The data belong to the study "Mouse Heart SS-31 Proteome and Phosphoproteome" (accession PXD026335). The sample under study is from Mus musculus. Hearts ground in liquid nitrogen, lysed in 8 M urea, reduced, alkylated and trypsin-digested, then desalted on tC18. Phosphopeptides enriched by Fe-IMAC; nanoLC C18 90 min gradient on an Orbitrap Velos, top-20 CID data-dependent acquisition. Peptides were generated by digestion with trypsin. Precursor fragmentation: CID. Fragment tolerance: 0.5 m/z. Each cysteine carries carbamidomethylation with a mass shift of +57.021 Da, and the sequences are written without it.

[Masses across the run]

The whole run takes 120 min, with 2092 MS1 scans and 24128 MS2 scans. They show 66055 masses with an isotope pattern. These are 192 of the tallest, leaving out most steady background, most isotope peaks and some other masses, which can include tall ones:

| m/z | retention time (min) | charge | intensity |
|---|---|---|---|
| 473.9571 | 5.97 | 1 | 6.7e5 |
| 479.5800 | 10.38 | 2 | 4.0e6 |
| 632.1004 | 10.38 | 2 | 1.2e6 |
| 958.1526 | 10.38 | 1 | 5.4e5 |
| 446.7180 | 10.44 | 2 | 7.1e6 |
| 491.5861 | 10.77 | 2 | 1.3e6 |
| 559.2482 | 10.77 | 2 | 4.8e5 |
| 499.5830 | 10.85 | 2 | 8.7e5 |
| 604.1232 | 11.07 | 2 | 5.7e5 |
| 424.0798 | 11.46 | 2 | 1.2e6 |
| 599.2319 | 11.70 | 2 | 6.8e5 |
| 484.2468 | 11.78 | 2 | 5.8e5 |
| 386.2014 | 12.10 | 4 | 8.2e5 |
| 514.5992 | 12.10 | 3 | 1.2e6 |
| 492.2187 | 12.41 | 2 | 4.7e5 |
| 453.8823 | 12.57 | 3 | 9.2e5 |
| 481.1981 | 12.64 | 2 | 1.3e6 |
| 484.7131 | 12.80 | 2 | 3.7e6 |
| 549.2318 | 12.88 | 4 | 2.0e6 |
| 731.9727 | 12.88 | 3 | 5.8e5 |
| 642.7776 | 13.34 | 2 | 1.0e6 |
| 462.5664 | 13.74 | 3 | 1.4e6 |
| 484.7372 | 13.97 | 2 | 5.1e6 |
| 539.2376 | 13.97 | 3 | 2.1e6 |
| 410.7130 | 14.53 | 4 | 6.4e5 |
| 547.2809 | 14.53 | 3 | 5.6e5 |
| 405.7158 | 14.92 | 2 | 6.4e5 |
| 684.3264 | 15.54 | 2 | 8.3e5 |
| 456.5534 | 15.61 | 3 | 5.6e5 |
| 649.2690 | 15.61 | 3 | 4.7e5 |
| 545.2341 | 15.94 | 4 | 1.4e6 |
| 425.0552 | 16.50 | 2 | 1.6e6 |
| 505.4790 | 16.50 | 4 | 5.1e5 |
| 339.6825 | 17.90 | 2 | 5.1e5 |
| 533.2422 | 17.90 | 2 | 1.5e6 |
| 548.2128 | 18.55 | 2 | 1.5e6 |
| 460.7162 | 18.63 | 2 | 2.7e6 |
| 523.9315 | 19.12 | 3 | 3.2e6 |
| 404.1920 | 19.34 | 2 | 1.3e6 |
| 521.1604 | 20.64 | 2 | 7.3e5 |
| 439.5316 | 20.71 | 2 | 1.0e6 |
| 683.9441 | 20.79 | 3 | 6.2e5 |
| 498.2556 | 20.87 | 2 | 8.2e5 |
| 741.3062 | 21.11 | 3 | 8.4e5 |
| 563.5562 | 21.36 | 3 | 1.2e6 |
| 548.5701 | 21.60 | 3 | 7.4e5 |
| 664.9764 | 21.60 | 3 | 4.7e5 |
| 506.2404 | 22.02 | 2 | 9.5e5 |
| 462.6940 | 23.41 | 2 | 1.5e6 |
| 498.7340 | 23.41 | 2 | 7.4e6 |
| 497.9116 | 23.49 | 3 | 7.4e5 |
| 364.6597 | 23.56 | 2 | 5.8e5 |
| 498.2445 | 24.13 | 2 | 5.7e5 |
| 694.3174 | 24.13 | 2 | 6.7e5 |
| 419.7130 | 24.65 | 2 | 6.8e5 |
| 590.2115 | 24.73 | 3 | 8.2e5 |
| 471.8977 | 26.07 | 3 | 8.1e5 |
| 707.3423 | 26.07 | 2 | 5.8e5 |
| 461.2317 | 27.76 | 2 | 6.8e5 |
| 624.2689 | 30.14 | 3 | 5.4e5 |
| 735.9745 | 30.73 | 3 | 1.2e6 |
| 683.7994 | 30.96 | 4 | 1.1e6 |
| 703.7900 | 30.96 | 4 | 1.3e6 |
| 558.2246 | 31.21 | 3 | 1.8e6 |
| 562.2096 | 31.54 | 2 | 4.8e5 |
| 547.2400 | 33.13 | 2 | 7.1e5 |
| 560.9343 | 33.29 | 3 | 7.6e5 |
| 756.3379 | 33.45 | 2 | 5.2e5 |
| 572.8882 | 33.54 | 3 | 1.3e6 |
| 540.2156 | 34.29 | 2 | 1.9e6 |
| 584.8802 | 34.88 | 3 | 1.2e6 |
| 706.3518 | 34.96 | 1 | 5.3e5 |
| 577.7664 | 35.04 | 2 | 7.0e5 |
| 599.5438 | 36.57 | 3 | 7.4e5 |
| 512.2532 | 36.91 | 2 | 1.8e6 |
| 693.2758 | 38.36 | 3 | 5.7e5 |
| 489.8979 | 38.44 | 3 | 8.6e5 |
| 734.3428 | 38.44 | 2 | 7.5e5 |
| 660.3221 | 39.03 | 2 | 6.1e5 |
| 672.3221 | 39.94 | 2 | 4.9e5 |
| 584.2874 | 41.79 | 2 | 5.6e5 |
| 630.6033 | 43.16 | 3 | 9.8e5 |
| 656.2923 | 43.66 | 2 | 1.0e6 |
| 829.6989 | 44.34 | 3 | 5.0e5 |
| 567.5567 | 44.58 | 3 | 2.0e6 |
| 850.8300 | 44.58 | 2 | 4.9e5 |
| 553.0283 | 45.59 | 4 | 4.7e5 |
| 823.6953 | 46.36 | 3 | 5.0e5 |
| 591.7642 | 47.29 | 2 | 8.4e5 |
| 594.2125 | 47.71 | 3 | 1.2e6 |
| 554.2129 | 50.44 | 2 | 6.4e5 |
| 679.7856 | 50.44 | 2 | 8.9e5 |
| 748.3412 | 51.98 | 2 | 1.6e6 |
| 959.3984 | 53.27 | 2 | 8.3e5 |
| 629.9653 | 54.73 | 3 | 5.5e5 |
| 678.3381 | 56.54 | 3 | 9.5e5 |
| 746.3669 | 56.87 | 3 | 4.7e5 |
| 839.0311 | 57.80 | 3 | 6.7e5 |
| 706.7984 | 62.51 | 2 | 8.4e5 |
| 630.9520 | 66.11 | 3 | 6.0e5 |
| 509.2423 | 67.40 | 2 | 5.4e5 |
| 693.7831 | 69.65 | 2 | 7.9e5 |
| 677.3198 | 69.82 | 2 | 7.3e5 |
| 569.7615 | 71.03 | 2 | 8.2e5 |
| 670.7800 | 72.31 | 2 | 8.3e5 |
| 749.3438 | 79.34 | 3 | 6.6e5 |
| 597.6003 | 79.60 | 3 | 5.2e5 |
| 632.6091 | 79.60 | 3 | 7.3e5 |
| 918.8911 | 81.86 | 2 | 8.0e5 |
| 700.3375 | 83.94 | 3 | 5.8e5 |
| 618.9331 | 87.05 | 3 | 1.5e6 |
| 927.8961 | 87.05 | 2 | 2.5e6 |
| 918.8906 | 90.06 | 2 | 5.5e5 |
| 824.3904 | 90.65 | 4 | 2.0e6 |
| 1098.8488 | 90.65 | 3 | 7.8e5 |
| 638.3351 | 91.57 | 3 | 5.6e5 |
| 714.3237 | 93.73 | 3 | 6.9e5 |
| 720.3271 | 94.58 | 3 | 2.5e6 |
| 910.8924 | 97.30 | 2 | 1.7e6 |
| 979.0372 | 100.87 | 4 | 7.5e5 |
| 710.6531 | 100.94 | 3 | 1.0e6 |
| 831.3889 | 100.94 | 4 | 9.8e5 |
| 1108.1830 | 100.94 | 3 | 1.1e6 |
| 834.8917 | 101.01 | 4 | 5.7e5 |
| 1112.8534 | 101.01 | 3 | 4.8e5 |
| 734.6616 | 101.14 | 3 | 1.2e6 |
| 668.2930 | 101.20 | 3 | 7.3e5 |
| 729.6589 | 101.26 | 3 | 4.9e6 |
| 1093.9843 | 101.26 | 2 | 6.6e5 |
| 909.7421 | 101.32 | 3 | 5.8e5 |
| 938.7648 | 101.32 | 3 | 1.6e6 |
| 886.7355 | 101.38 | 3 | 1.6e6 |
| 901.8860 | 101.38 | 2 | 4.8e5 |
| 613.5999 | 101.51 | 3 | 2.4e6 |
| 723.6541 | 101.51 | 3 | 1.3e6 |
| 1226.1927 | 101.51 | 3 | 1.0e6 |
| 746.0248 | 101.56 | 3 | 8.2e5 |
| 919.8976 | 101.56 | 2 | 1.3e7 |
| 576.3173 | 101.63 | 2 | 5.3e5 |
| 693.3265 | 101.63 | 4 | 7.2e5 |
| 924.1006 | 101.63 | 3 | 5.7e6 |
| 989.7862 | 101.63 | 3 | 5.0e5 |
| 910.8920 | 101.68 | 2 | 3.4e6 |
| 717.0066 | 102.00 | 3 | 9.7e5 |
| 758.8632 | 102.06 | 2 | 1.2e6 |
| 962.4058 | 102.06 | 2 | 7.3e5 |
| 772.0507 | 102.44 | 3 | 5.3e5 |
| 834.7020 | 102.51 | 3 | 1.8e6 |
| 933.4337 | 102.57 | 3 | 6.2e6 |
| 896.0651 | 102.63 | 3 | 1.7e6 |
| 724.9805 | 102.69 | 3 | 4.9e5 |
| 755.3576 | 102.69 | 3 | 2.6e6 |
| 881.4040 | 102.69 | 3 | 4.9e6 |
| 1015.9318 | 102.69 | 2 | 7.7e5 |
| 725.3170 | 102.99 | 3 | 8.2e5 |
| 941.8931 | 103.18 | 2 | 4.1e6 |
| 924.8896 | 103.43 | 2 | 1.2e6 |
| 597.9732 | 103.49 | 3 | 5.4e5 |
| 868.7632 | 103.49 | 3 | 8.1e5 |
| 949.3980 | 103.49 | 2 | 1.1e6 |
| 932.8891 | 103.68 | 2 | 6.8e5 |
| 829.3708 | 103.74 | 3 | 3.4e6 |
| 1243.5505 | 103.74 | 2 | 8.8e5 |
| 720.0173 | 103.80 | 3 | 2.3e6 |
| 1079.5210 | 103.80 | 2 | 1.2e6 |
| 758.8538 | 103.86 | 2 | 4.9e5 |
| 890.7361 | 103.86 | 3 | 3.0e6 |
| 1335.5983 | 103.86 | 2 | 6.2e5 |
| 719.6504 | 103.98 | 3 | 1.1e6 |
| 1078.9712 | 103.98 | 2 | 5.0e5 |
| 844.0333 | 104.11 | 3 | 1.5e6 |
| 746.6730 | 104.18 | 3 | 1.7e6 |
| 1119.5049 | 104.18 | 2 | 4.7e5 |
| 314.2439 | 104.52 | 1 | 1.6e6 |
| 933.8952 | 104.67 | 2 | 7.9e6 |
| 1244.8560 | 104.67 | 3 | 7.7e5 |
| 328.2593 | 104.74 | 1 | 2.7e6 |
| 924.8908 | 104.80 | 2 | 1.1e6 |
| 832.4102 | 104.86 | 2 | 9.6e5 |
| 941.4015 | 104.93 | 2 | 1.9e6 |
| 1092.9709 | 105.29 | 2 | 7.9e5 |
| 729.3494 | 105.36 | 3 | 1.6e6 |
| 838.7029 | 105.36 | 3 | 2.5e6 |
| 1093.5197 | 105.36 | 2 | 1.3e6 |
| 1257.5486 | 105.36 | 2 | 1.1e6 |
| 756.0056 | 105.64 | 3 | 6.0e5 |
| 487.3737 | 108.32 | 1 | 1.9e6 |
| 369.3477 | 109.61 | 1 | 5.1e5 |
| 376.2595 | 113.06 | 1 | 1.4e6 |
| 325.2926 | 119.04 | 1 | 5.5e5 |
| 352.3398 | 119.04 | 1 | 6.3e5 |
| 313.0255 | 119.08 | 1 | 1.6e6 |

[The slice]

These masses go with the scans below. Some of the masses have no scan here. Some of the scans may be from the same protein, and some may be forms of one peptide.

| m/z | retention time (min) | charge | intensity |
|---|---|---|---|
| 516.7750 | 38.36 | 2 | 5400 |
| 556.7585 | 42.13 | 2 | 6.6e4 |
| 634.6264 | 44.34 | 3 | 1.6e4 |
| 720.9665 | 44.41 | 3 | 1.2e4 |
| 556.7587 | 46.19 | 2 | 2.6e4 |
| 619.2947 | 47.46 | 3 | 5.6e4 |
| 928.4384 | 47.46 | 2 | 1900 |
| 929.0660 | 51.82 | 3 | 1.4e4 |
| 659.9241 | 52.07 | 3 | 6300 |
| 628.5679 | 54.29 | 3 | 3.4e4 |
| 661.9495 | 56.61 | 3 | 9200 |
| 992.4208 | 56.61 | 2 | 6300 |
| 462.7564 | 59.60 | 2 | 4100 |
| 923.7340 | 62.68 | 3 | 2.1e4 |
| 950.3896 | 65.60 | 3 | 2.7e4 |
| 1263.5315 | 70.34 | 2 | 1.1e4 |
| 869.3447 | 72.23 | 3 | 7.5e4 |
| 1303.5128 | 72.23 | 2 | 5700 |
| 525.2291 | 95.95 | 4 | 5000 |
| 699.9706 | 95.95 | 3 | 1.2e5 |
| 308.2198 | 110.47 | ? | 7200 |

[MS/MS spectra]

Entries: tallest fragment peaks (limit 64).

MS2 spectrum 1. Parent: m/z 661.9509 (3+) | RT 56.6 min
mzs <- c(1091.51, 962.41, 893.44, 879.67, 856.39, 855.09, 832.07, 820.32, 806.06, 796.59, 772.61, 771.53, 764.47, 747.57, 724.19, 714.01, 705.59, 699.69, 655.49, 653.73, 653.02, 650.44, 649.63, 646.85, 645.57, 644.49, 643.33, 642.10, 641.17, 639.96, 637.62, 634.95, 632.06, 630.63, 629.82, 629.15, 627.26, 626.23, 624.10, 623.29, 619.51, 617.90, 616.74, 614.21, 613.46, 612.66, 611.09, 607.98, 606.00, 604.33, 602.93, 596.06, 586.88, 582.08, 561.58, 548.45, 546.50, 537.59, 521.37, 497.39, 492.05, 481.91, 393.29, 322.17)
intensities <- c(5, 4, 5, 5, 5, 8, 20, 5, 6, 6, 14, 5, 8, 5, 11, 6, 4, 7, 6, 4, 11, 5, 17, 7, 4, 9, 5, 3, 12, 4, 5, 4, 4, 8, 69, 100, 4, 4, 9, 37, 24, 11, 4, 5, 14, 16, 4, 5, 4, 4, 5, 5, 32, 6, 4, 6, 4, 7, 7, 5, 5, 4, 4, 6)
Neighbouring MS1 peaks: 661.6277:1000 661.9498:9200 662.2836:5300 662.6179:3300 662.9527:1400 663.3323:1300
Identified fragments:
m/z 322.17: y2+ +FR
m/z 393.29: y3+ +A
m/z 521.37: y4+ +Q
m/z 649.63: y5+ +Q
m/z 764.47: y6+ +D
m/z 893.44: y7+ +E
m/z 772.61: y12++
m/z 962.41: b8+
m/z 481.91: b8++
m/z 1091.51: b9+ +E
m/z 832.07: b14++
m/z 497.39: b9-H3PO4++
m/z 619.51: b11-H3PO4++
m/z 856.39: b15-H3PO4++
m/z 629.15: parent-H3PO4+++
m/z 650.44: y5+ isotope
Best match: (pyro)-QESLKS(ph)PEEEDQQAFR (0.90); (pyro)-QES(ph)LKSPEEEDQQAFR (0.10)

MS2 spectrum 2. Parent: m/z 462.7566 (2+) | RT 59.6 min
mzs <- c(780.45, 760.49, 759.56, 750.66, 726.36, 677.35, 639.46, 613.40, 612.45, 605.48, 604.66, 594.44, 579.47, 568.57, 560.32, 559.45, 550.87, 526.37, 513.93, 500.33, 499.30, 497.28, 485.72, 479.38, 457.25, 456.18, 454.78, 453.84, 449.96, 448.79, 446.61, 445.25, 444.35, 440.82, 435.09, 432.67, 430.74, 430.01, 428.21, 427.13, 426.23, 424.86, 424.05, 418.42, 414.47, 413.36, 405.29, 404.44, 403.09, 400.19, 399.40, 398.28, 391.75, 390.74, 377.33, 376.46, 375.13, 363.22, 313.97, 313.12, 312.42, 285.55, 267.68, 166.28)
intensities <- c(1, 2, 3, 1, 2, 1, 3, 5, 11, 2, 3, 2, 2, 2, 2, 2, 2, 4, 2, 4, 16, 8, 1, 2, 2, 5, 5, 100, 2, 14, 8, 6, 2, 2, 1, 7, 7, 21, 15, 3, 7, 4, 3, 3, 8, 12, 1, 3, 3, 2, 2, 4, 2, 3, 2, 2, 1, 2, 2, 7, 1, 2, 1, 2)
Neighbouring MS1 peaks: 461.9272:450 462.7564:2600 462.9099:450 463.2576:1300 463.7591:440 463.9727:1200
Identified fragments:
m/z 428.21: y4+
m/z 499.30: y5+ +A
m/z 612.45: y6+ +L
m/z 759.56: y7+ +F
m/z 313.12: b2+ +(fo)-HF
m/z 426.23: b3+ +L
m/z 497.28: b4+ +A
m/z 398.28: a3+
m/z 453.84: parent-H2O++
m/z 427.13: b3+ isotope
m/z 500.33: y5+ isotope
m/z 613.40: y6+ isotope
m/z 760.49: y7+ isotope
Best match: (fo)-HFLAPGVR (0.85)

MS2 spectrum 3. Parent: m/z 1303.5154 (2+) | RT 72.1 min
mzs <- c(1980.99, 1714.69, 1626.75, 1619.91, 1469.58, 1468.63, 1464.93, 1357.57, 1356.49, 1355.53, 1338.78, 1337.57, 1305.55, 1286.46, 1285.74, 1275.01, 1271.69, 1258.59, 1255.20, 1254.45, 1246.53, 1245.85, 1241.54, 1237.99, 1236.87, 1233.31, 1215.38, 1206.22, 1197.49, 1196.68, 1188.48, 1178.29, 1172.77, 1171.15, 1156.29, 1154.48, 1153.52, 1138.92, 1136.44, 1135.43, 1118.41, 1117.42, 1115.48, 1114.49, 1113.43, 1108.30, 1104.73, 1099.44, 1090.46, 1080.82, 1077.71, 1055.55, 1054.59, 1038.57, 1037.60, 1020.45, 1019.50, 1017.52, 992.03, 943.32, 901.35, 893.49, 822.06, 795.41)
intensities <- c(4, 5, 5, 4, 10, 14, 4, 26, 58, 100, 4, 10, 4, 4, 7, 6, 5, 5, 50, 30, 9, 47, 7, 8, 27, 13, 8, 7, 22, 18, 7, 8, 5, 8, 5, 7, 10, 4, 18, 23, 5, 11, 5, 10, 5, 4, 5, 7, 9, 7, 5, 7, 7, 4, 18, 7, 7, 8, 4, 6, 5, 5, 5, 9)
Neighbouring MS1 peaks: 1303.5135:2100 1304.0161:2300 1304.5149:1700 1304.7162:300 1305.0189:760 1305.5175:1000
Identified fragments:
m/z 1017.52: y9+
m/z 1114.49: y10+ +P
m/z 1258.59: y12+ +SG
m/z 1355.53: y13+ +P
m/z 1468.63: y14+ +L
m/z 1626.75: y16+ +GT
m/z 1196.68: y22++
m/z 1037.60: b9+
m/z 795.41: b7-H3PO4+
m/z 1019.50: b9-H2O+
m/z 1233.31: b11-H2O+
m/z 1153.52: b11-H3PO4+ or y11-H2O+
m/z 1337.57: b13-H3PO4+ or y13-H2O+
m/z 1254.45: parent-H3PO4++
m/z 1038.57: b9+ isotope
m/z 1115.48: y10+ isotope
m/z 1356.49: y13+ isotope
m/z 1469.58: y14+ isotope
Best match: TLS(ph)QSS(ph)ESGTLPSGPPGHTMEVSC (0.15); TLSQS(ph)S(ph)ESGTLPSGPPGHTMEVSC (0.10); TLS(ph)QS(ph)SESGTLPSGPPGHTMEVSC (0.10); T(ph)LSQSS(ph)ESGTLPSGPPGHTMEVSC (0.10)

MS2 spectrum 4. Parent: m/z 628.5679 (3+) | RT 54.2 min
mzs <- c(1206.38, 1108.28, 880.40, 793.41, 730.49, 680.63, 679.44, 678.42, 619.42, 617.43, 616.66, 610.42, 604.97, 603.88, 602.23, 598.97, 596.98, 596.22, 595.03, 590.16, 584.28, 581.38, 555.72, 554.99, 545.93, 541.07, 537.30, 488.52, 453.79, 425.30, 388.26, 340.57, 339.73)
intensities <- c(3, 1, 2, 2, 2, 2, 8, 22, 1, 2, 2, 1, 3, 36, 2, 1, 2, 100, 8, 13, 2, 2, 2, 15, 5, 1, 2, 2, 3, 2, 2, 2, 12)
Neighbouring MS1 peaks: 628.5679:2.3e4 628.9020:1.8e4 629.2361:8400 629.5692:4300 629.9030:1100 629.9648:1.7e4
Identified fragments:
m/z 603.88: y12++
m/z 425.30: b2+ +T(ph)Y(ph)
m/z 581.38: b4+ +GV
m/z 678.42: b5+ +P
m/z 339.73: b5++
m/z 595.03: y12-H2O++
m/z 616.66: b11-H2O++
m/z 596.22: parent-H3PO4+++
m/z 679.44: b5+ isotope
Best match: T(ph)Y(ph)GVPDPSNTGQM(ox)GGAR (0.40); T(ph)YGVPDPS(ph)NTGQM(ox)GGAR (0.15)

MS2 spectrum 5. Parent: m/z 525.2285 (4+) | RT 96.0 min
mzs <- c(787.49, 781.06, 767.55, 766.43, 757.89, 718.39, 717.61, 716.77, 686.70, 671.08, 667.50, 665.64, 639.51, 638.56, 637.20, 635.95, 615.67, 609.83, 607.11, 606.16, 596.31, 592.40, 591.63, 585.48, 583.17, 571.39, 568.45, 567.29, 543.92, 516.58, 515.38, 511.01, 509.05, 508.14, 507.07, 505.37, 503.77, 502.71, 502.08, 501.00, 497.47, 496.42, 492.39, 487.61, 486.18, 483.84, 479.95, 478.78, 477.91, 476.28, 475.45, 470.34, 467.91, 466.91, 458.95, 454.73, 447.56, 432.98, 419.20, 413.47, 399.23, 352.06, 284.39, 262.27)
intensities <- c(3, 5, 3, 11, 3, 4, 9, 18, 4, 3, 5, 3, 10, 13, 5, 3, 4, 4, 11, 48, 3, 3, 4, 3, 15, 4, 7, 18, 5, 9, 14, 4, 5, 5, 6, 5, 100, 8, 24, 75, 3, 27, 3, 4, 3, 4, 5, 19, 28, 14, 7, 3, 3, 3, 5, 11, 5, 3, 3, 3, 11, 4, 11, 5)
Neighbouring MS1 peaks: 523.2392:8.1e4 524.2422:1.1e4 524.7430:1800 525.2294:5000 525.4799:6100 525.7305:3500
Identified fragments:
m/z 262.27: y2+ +SR
m/z 399.23: y3+ +H
m/z 470.34: y4+ +A
m/z 567.29: y5+ +P
m/z 284.39: y5++
m/z 716.77: y11++
m/z 352.06: b3+ +S(ph)PS
m/z 766.43: b11++
m/z 606.16: y14-H2O+++
m/z 635.95: b10-H3PO4++
m/z 501.00: parent-H3PO4++++
m/z 568.45: y5+ isotope
Best match: S(ph)PSWEPFRDWYPAHSR (0.85); SPS(ph)WEPFRDWYPAHSR (0.10)

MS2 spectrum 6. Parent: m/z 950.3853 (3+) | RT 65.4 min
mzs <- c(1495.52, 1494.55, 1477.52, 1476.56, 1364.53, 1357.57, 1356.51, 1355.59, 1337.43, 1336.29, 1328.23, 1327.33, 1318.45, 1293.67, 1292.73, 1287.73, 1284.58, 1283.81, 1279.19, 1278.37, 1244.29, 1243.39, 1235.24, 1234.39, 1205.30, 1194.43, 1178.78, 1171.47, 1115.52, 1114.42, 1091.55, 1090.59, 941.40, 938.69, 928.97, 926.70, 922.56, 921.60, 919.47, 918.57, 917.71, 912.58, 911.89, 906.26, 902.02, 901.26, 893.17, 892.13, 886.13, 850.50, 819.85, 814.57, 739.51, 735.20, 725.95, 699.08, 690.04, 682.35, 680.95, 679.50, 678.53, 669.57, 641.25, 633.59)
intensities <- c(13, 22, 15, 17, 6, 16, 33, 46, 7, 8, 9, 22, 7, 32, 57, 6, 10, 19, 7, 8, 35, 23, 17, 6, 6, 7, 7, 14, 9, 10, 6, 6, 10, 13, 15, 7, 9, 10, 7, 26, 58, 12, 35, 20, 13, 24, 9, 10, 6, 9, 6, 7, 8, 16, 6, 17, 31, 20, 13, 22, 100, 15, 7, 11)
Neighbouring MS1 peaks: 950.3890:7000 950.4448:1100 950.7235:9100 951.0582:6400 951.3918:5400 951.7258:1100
Identified fragments:
m/z 1114.42: y10+
m/z 1171.47: y11+ +G
m/z 1355.59: y13+ +PS
m/z 678.53: y13++
m/z 1494.55: b13+
m/z 1178.78: b22++
m/z 1292.73: b24++ +EV
m/z 1336.29: b25++ +S
m/z 725.95: y14-H2O++
m/z 1205.30: b10-H2O+
m/z 1364.53: b12-NH3+
m/z 1476.56: b13-H2O+
m/z 699.08: b13-H3PO4++
m/z 819.85: b16-H3PO4++
m/z 1194.43: b23-H3PO4++
m/z 735.20: y14++ or b6-H2O+
m/z 1243.39: b23++ or b24-H3PO4++
m/z 917.71: parent-H3PO4+++
m/z 1115.52: y10+ isotope
m/z 1356.51: y13+ isotope
m/z 1477.52: b13-H2O+ isotope
m/z 1495.52: b13+ isotope
Best match: SRTLS(ph)QSS(ph)ESGTLPSGPPGHTMEVSC (0.10); SRTLS(ph)QS(ph)SESGTLPSGPPGHTMEVSC (0.10); SRTLSQS(ph)S(ph)ESGTLPSGPPGHTMEVSC (0.10); SRTLS(ph)QSSES(ph)GTLPSGPPGHTMEVSC (0.05)

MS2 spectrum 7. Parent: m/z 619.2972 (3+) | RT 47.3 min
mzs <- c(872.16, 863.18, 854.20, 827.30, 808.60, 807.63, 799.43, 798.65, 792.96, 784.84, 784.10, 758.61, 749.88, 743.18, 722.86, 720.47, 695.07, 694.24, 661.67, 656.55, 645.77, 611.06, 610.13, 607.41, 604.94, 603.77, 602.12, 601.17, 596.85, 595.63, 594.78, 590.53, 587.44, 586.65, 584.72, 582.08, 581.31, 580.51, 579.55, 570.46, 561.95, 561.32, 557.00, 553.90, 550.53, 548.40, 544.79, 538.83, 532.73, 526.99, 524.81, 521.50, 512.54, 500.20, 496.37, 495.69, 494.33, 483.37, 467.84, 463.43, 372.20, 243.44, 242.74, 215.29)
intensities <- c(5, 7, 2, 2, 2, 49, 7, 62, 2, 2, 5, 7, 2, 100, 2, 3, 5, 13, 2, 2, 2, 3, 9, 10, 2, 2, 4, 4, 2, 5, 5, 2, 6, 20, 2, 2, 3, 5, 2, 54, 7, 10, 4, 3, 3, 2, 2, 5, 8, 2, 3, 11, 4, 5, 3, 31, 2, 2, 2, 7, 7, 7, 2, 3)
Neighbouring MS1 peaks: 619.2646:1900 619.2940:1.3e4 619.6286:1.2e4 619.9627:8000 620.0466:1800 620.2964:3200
Identified fragments:
m/z 483.37: y4+
m/z 524.81: y8++
m/z 743.18: y12++
m/z 495.69: y12+++
m/z 807.63: y13++ +E
m/z 872.16: y14++ +E
m/z 372.20: b3+ +LEE
m/z 758.61: y13-H3PO4++
m/z 798.65: y13-H2O++
m/z 694.24: y11++ or y12-H3PO4++
m/z 586.65: parent-H3PO4+++
Best match: LEEPPELNRQS(ph)PNPR (0.95)

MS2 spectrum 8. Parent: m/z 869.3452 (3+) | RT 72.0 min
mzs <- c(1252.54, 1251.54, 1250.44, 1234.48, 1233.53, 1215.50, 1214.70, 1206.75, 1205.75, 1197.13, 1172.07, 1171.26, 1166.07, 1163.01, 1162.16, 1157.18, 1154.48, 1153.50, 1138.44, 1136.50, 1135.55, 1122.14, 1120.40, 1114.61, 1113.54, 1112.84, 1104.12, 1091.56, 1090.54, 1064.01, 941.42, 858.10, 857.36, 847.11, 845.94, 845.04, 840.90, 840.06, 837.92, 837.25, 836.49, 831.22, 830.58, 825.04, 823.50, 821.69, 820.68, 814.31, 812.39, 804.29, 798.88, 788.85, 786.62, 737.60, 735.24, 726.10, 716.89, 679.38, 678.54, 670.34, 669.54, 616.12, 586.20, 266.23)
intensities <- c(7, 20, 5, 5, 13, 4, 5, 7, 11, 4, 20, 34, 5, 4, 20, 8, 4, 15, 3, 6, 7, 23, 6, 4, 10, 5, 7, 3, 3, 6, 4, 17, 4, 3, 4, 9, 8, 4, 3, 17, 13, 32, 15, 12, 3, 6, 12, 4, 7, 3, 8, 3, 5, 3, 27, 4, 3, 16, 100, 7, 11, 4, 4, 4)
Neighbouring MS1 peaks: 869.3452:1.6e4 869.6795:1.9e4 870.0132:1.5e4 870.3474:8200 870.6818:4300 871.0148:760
Identified fragments:
m/z 266.23: y2+ +SC
m/z 678.54: y13++
m/z 735.24: y14++ +L
m/z 857.36: y17++ +SGT
m/z 1138.44: b10+
m/z 1251.54: b11+ +L
m/z 1214.70: b23++
m/z 1064.01: y21-H3PO4++
m/z 1120.40: b10-H2O+
m/z 1233.53: b11-H2O+
m/z 1250.44: b12-H3PO4+
m/z 823.50: b17-H3PO4++
m/z 1162.16: b22-H2O++
m/z 1205.75: b23-H2O++
m/z 669.54: b13-H3PO4++ or y13-H2O++
m/z 1153.50: b11-H3PO4+ or y11-H2O+
m/z 1171.26: b22++ or y11+
m/z 1252.54: b11+ isotope
Best match: TLS(ph)QS(ph)SESGTLPSGPPGHTMEVSC (0.20); TLS(ph)QSS(ph)ESGTLPSGPPGHTMEVSC (0.20); TLSQS(ph)S(ph)ESGTLPSGPPGHTMEVSC (0.15); T(ph)LSQS(ph)SESGTLPSGPPGHTMEVSC (0.10)

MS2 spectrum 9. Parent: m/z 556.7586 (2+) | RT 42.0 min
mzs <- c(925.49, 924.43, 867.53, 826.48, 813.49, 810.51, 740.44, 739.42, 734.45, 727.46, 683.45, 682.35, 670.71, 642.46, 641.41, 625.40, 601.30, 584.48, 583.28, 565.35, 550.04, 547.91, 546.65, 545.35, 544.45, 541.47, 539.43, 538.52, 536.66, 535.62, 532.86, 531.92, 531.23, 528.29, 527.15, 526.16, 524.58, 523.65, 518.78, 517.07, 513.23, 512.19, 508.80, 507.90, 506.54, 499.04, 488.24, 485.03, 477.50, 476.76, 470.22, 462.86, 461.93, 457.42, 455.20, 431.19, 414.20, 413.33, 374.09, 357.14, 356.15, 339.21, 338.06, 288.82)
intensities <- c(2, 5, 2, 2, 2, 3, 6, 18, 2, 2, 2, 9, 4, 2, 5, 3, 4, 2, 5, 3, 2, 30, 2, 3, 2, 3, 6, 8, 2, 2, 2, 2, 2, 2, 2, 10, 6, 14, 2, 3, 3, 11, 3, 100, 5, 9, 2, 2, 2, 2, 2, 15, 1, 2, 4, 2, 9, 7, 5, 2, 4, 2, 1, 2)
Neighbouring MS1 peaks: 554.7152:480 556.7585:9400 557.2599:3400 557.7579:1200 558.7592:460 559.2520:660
Identified fragments:
m/z 455.20: y3+ +S(ph)LR
m/z 512.19: y4+ +G
m/z 625.40: y5+ +L
m/z 682.35: y6+ +G
m/z 739.42: y7+ +G
m/z 810.51: y8+ +A
m/z 867.53: y9+ +G
m/z 924.43: y10+ +G
m/z 462.86: y10++
m/z 374.09: b5+
m/z 601.30: b8+ +GGL
m/z 414.20: y4-H3PO4+
m/z 641.41: y7-H3PO4+
m/z 826.48: y10-H3PO4+
m/z 356.15: b5-H2O+
m/z 583.28: b8-H2O+
m/z 727.46: b10-H3PO4+
m/z 507.90: parent-H3PO4++
m/z 547.91: parent-H2O++
m/z 513.23: y4+ isotope
m/z 642.46: y7-H3PO4+ isotope
m/z 683.45: y6+ isotope
m/z 740.44: y7+ isotope
m/z 925.49: y10+ isotope
Best match: TSGGAGGLGS(ph)LR (0.99)

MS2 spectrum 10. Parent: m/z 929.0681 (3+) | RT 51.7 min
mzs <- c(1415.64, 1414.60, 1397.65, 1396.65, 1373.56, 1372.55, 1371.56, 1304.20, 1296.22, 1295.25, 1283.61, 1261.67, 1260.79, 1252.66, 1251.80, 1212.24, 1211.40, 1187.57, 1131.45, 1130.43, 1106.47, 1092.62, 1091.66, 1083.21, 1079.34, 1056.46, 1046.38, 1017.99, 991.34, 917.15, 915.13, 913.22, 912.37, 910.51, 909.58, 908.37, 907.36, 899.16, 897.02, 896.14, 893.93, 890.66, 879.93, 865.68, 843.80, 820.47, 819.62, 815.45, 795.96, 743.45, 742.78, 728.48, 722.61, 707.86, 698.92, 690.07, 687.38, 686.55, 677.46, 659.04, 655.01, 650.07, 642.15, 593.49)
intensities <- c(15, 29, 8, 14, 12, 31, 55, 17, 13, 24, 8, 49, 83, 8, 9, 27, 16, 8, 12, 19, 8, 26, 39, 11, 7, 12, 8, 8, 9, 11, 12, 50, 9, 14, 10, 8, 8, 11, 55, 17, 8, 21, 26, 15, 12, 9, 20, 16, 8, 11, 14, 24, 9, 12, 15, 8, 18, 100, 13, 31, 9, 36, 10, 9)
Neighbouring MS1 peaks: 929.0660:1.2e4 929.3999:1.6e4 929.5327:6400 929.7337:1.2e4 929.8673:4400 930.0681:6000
Identified fragments:
m/z 1130.43: y10+
m/z 1187.57: y11+ +G
m/z 1371.56: y13+ +PS
m/z 686.55: y13++
m/z 742.78: y14++ +L
m/z 865.68: y17++ +SGT
m/z 1056.46: b9+
m/z 1414.60: b13+
m/z 1260.79: b24++
m/z 1304.20: b25++ +S
m/z 1283.61: b12-H2O+
m/z 659.04: b13-H3PO4++
m/z 698.92: b13-H2O++
m/z 1295.25: b25-H2O++
m/z 1131.45: y10+ isotope
m/z 1372.55: y13+ isotope
m/z 1415.64: b13+ isotope
Best match: SRTLS(ph)QSSESGTLPSGPPGHTM(ox)EVSC (0.25); SRTLSQS(ph)SESGTLPSGPPGHTM(ox)EVSC (0.20); SRTLSQSS(ph)ESGTLPSGPPGHTM(ox)EVSC (0.15); S(ph)RTLSQSSESGTLPSGPPGHTM(ox)EVSC (0.15)

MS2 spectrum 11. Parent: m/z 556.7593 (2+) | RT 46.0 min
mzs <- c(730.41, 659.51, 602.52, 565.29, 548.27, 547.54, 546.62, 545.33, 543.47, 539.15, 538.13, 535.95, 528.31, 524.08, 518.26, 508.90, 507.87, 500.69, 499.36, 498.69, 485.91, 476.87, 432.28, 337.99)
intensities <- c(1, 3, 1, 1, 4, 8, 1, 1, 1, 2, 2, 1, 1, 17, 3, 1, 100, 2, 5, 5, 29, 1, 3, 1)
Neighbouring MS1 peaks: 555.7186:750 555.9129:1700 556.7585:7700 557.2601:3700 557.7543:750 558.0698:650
Identified fragments:
m/z 432.28: y4+
m/z 659.51: y7+ +GGL
m/z 507.87: parent-H3PO4++
Best match: TS(ph)GGAGGLGSLR (0.60); T(ph)SGGAGGLGSLR (0.30)

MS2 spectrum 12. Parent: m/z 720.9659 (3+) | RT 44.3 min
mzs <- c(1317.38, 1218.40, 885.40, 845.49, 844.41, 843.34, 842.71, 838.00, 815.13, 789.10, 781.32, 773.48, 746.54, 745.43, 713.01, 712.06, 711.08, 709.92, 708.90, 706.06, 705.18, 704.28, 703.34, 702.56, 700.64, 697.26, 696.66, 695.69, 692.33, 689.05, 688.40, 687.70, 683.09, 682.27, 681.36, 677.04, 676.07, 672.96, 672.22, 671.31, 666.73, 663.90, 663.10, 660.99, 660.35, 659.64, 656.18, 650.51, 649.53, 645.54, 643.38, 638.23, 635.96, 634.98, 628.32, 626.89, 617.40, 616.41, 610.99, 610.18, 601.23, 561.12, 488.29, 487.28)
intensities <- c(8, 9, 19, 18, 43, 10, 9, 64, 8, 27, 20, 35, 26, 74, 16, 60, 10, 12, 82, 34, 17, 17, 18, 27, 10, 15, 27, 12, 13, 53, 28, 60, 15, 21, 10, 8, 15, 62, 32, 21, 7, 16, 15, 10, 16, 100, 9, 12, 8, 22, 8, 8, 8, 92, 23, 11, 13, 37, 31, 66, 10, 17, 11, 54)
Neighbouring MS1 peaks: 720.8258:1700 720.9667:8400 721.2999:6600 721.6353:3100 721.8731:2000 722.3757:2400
Identified fragments:
m/z 487.28: y4+
m/z 616.41: y5+ +E
m/z 745.43: y6+ +E
m/z 844.41: y7+ +V
m/z 702.56: y12++
m/z 1218.40: b10+
m/z 1317.38: b11+ +V
m/z 708.90: b12++ +V
m/z 773.48: b13++ +E
m/z 838.00: b14++ +E
m/z 789.10: b14-H3PO4++
m/z 610.18: b10++ or b11-H3PO4++
m/z 688.40: parent-H3PO4+++
m/z 488.29: y4+ isotope
m/z 617.40: y5+ isotope
m/z 746.54: y6+ isotope
m/z 845.49: y7+ isotope
Best match: AS(ph)RVPS(ph)SDEEVVEEPQSR (0.40); AS(ph)RVPSS(ph)DEEVVEEPQSR (0.25); ASRVPS(ph)S(ph)DEEVVEEPQSR (0.20)

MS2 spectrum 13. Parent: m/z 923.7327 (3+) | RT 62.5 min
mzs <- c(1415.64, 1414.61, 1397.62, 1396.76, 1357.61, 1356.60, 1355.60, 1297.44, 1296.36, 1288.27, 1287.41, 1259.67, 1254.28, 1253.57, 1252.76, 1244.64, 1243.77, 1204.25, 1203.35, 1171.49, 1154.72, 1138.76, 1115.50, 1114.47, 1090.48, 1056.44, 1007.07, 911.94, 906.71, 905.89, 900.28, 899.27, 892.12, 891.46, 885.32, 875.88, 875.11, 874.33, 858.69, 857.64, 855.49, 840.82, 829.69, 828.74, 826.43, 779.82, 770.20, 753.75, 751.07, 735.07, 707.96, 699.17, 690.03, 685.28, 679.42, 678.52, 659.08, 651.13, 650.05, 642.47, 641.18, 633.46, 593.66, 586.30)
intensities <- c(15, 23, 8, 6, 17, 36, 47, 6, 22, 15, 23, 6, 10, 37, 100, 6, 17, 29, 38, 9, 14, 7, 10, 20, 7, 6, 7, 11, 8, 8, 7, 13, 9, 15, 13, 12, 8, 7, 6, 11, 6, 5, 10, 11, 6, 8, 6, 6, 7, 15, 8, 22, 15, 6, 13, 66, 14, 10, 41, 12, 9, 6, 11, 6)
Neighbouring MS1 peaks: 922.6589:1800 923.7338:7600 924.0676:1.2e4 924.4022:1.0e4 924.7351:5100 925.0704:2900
Identified fragments:
m/z 1114.47: y10+
m/z 1171.49: y11+ +G
m/z 586.30: y11++
m/z 1355.60: y13+ +PS
m/z 678.52: y13++
m/z 735.07: y14++ +L
m/z 857.64: y17++ +SGT
m/z 1056.44: b9+
m/z 1414.61: b13+
m/z 828.74: b16++ +PSG
m/z 1138.76: b22++
m/z 1203.35: b23++ +E
m/z 1252.76: b24++ +V
m/z 1296.36: b25++ +S
m/z 659.08: b13-H3PO4++
m/z 751.07: b15-H3PO4++
m/z 1243.77: b24-H2O++
m/z 891.46: parent-H3PO4+++
m/z 1115.50: y10+ isotope
m/z 1356.60: y13+ isotope
m/z 1415.64: b13+ isotope
Best match: SRTLS(ph)QSSESGTLPSGPPGHTMEVSC (0.25); SRTLSQS(ph)SESGTLPSGPPGHTMEVSC (0.20); S(ph)RTLSQSSESGTLPSGPPGHTMEVSC (0.20); SRTLSQSS(ph)ESGTLPSGPPGHTMEVSC (0.10)

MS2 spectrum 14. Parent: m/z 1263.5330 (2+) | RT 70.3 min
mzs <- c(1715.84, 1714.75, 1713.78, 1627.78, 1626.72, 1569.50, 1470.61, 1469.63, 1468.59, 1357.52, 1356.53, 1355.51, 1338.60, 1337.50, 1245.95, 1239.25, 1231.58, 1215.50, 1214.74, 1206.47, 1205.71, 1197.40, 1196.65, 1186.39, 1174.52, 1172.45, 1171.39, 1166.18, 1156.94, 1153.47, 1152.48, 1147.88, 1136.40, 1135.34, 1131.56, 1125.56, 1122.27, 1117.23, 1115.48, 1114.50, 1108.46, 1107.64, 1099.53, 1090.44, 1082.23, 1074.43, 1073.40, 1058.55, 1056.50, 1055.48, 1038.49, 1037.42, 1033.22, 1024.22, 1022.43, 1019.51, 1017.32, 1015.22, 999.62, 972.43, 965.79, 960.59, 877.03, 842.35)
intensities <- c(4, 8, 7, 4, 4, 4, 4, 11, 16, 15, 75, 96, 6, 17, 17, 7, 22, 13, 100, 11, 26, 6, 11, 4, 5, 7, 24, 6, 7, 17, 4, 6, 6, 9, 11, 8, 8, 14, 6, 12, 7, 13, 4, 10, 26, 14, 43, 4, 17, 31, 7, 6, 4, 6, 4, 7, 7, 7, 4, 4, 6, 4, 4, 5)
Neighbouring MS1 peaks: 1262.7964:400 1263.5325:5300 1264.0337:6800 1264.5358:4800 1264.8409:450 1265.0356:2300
Identified fragments:
m/z 1017.32: y9+
m/z 1114.50: y10+ +P
m/z 1355.51: y13+ +PSG
m/z 1468.59: y14+ +L
m/z 1626.72: y16+ +GT
m/z 1713.78: y17+ +S
m/z 1107.64: y22-H3PO4++
m/z 1073.40: b11-H3PO4+
m/z 1082.23: b22-H3PO4++
m/z 1125.56: b23-H3PO4++
m/z 1153.47: b11-H2O+ or y11-H2O+
m/z 1171.39: y11+ or b11+
m/z 1337.50: b13-H2O+ or y13-H2O+
m/z 1214.74: parent-H3PO4++
m/z 1074.43: b11-H3PO4+ isotope
m/z 1115.48: y10+ isotope
m/z 1356.53: y13+ isotope
m/z 1469.63: y14+ isotope
m/z 1627.78: y16+ isotope
m/z 1714.75: y17+ isotope
Best match: TLSQSS(ph)ESGTLPSGPPGHTMEVSC (0.40); TLSQS(ph)SESGTLPSGPPGHTMEVSC (0.40)

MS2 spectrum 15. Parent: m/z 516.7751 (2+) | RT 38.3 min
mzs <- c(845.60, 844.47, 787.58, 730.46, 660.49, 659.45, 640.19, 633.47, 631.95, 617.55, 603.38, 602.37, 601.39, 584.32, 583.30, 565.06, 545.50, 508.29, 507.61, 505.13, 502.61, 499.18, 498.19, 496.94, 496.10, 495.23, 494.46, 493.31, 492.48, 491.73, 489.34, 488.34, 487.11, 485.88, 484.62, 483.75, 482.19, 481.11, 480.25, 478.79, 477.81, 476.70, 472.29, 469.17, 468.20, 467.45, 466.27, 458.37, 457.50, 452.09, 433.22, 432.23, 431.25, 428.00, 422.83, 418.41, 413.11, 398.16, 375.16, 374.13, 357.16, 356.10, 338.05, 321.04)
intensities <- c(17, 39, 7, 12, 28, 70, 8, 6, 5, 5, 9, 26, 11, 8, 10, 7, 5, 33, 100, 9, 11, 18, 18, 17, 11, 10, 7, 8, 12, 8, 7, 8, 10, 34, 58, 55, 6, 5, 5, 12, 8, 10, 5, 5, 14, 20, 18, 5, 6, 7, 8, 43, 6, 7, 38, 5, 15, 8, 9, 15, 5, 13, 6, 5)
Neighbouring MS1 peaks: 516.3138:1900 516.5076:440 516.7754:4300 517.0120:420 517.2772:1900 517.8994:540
Against scan 9, the neutral mass is about 79.97 Da lighter. The peaks in common include scan 9's b5+ and b8+. Moved by the same mass: that scan's y4+ to 432.23, y6+ to 602.37, y7+ to 659.45, y8+ to 730.46, y9+ to 787.58.
Identified fragments:
m/z 432.23: y4+
m/z 602.37: y6+ +GL
m/z 659.45: y7+ +G
m/z 730.46: y8+ +A
m/z 787.58: y9+ +G
m/z 844.47: y10+ +G
m/z 422.83: y10++
m/z 466.27: y11++ +S
m/z 374.13: b5+
m/z 431.25: b6+ +G
m/z 601.39: b8+ +GL
m/z 356.10: b5-H2O+
m/z 413.11: b6-H2O+
m/z 583.30: b8-H2O+
m/z 507.61: parent-H2O++
m/z 433.22: y4+ isotope
m/z 603.38: y6+ isotope
m/z 660.49: y7+ isotope
m/z 845.60: y10+ isotope
Best match: TSGGAGGLGSLR (0.99)

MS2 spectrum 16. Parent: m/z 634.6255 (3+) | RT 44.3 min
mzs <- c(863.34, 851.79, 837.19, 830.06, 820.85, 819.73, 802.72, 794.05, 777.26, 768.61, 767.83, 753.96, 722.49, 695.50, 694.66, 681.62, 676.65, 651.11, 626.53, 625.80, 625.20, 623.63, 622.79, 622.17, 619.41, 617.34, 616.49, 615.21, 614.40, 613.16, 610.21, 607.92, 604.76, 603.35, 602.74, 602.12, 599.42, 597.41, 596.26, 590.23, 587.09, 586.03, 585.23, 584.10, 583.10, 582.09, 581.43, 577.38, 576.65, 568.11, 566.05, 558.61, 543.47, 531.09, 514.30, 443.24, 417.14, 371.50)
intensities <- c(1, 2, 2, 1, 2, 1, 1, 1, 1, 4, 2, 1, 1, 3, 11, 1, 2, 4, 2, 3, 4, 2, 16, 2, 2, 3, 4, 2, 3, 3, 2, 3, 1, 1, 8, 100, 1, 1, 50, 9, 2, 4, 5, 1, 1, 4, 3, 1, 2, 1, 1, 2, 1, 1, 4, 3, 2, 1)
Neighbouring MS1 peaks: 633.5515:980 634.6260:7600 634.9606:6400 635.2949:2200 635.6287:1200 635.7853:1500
Identified fragments: -
Best match: no peptide assigned

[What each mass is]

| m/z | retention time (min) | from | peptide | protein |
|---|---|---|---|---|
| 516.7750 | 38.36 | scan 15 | TSGGAGGLGSLR | Des |
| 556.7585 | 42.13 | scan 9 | TSGGAGGLGS(ph)LR | Des |
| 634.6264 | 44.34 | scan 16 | unassigned | - |
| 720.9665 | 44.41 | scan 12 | AS(ph)RVPS(ph)SDEEVVEEPQSR (site uncertain) | Tnks1bp1 |
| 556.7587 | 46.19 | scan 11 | TS(ph)GGAGGLGSLR (site uncertain) | Des |
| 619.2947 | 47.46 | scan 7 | LEEPPELNRQS(ph)PNPR | Irf2bp2 |
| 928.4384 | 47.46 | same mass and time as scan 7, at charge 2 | LEEPPELNRQS(ph)PNPR | Irf2bp2 |
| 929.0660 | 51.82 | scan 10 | SRTLS(ph)QSSESGTLPSGPPGHTM(ox)EVSC (only a guess) | Ndrg2, if the peptide is right |
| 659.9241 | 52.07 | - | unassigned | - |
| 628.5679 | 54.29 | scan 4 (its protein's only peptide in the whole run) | T(ph)Y(ph)GVPDPSNTGQM(ox)GGAR (only a guess) | Ncoa3, if the peptide is right (rests on one peptide) |
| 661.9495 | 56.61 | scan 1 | (pyro)-QESLKS(ph)PEEEDQQAFR (site uncertain) | Nes |
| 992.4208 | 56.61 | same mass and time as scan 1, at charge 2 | (pyro)-QESLKS(ph)PEEEDQQAFR (site uncertain) | Nes |
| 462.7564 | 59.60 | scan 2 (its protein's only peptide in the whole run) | (fo)-HFLAPGVR | Acot1 (or a close relative) (rests on one peptide) |
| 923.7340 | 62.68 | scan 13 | SRTLS(ph)QSSESGTLPSGPPGHTMEVSC (only a guess) | Ndrg2, if the peptide is right |
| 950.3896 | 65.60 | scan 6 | SRTLS(ph)QSS(ph)ESGTLPSGPPGHTMEVSC (only a guess) | Ndrg2, if the peptide is right |
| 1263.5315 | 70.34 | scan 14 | TLSQSS(ph)ESGTLPSGPPGHTMEVSC (only a guess) | Ndrg2, if the peptide is right |
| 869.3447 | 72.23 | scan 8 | TLS(ph)QS(ph)SESGTLPSGPPGHTMEVSC (only a guess) | Ndrg2, if the peptide is right |
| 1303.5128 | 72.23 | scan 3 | TLS(ph)QSS(ph)ESGTLPSGPPGHTMEVSC (only a guess) | Ndrg2, if the peptide is right |
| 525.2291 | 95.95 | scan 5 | S(ph)PSWEPFRDWYPAHSR (site uncertain) | Hspb1 |
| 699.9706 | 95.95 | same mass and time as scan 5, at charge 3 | S(ph)PSWEPFRDWYPAHSR (site uncertain) | Hspb1 |
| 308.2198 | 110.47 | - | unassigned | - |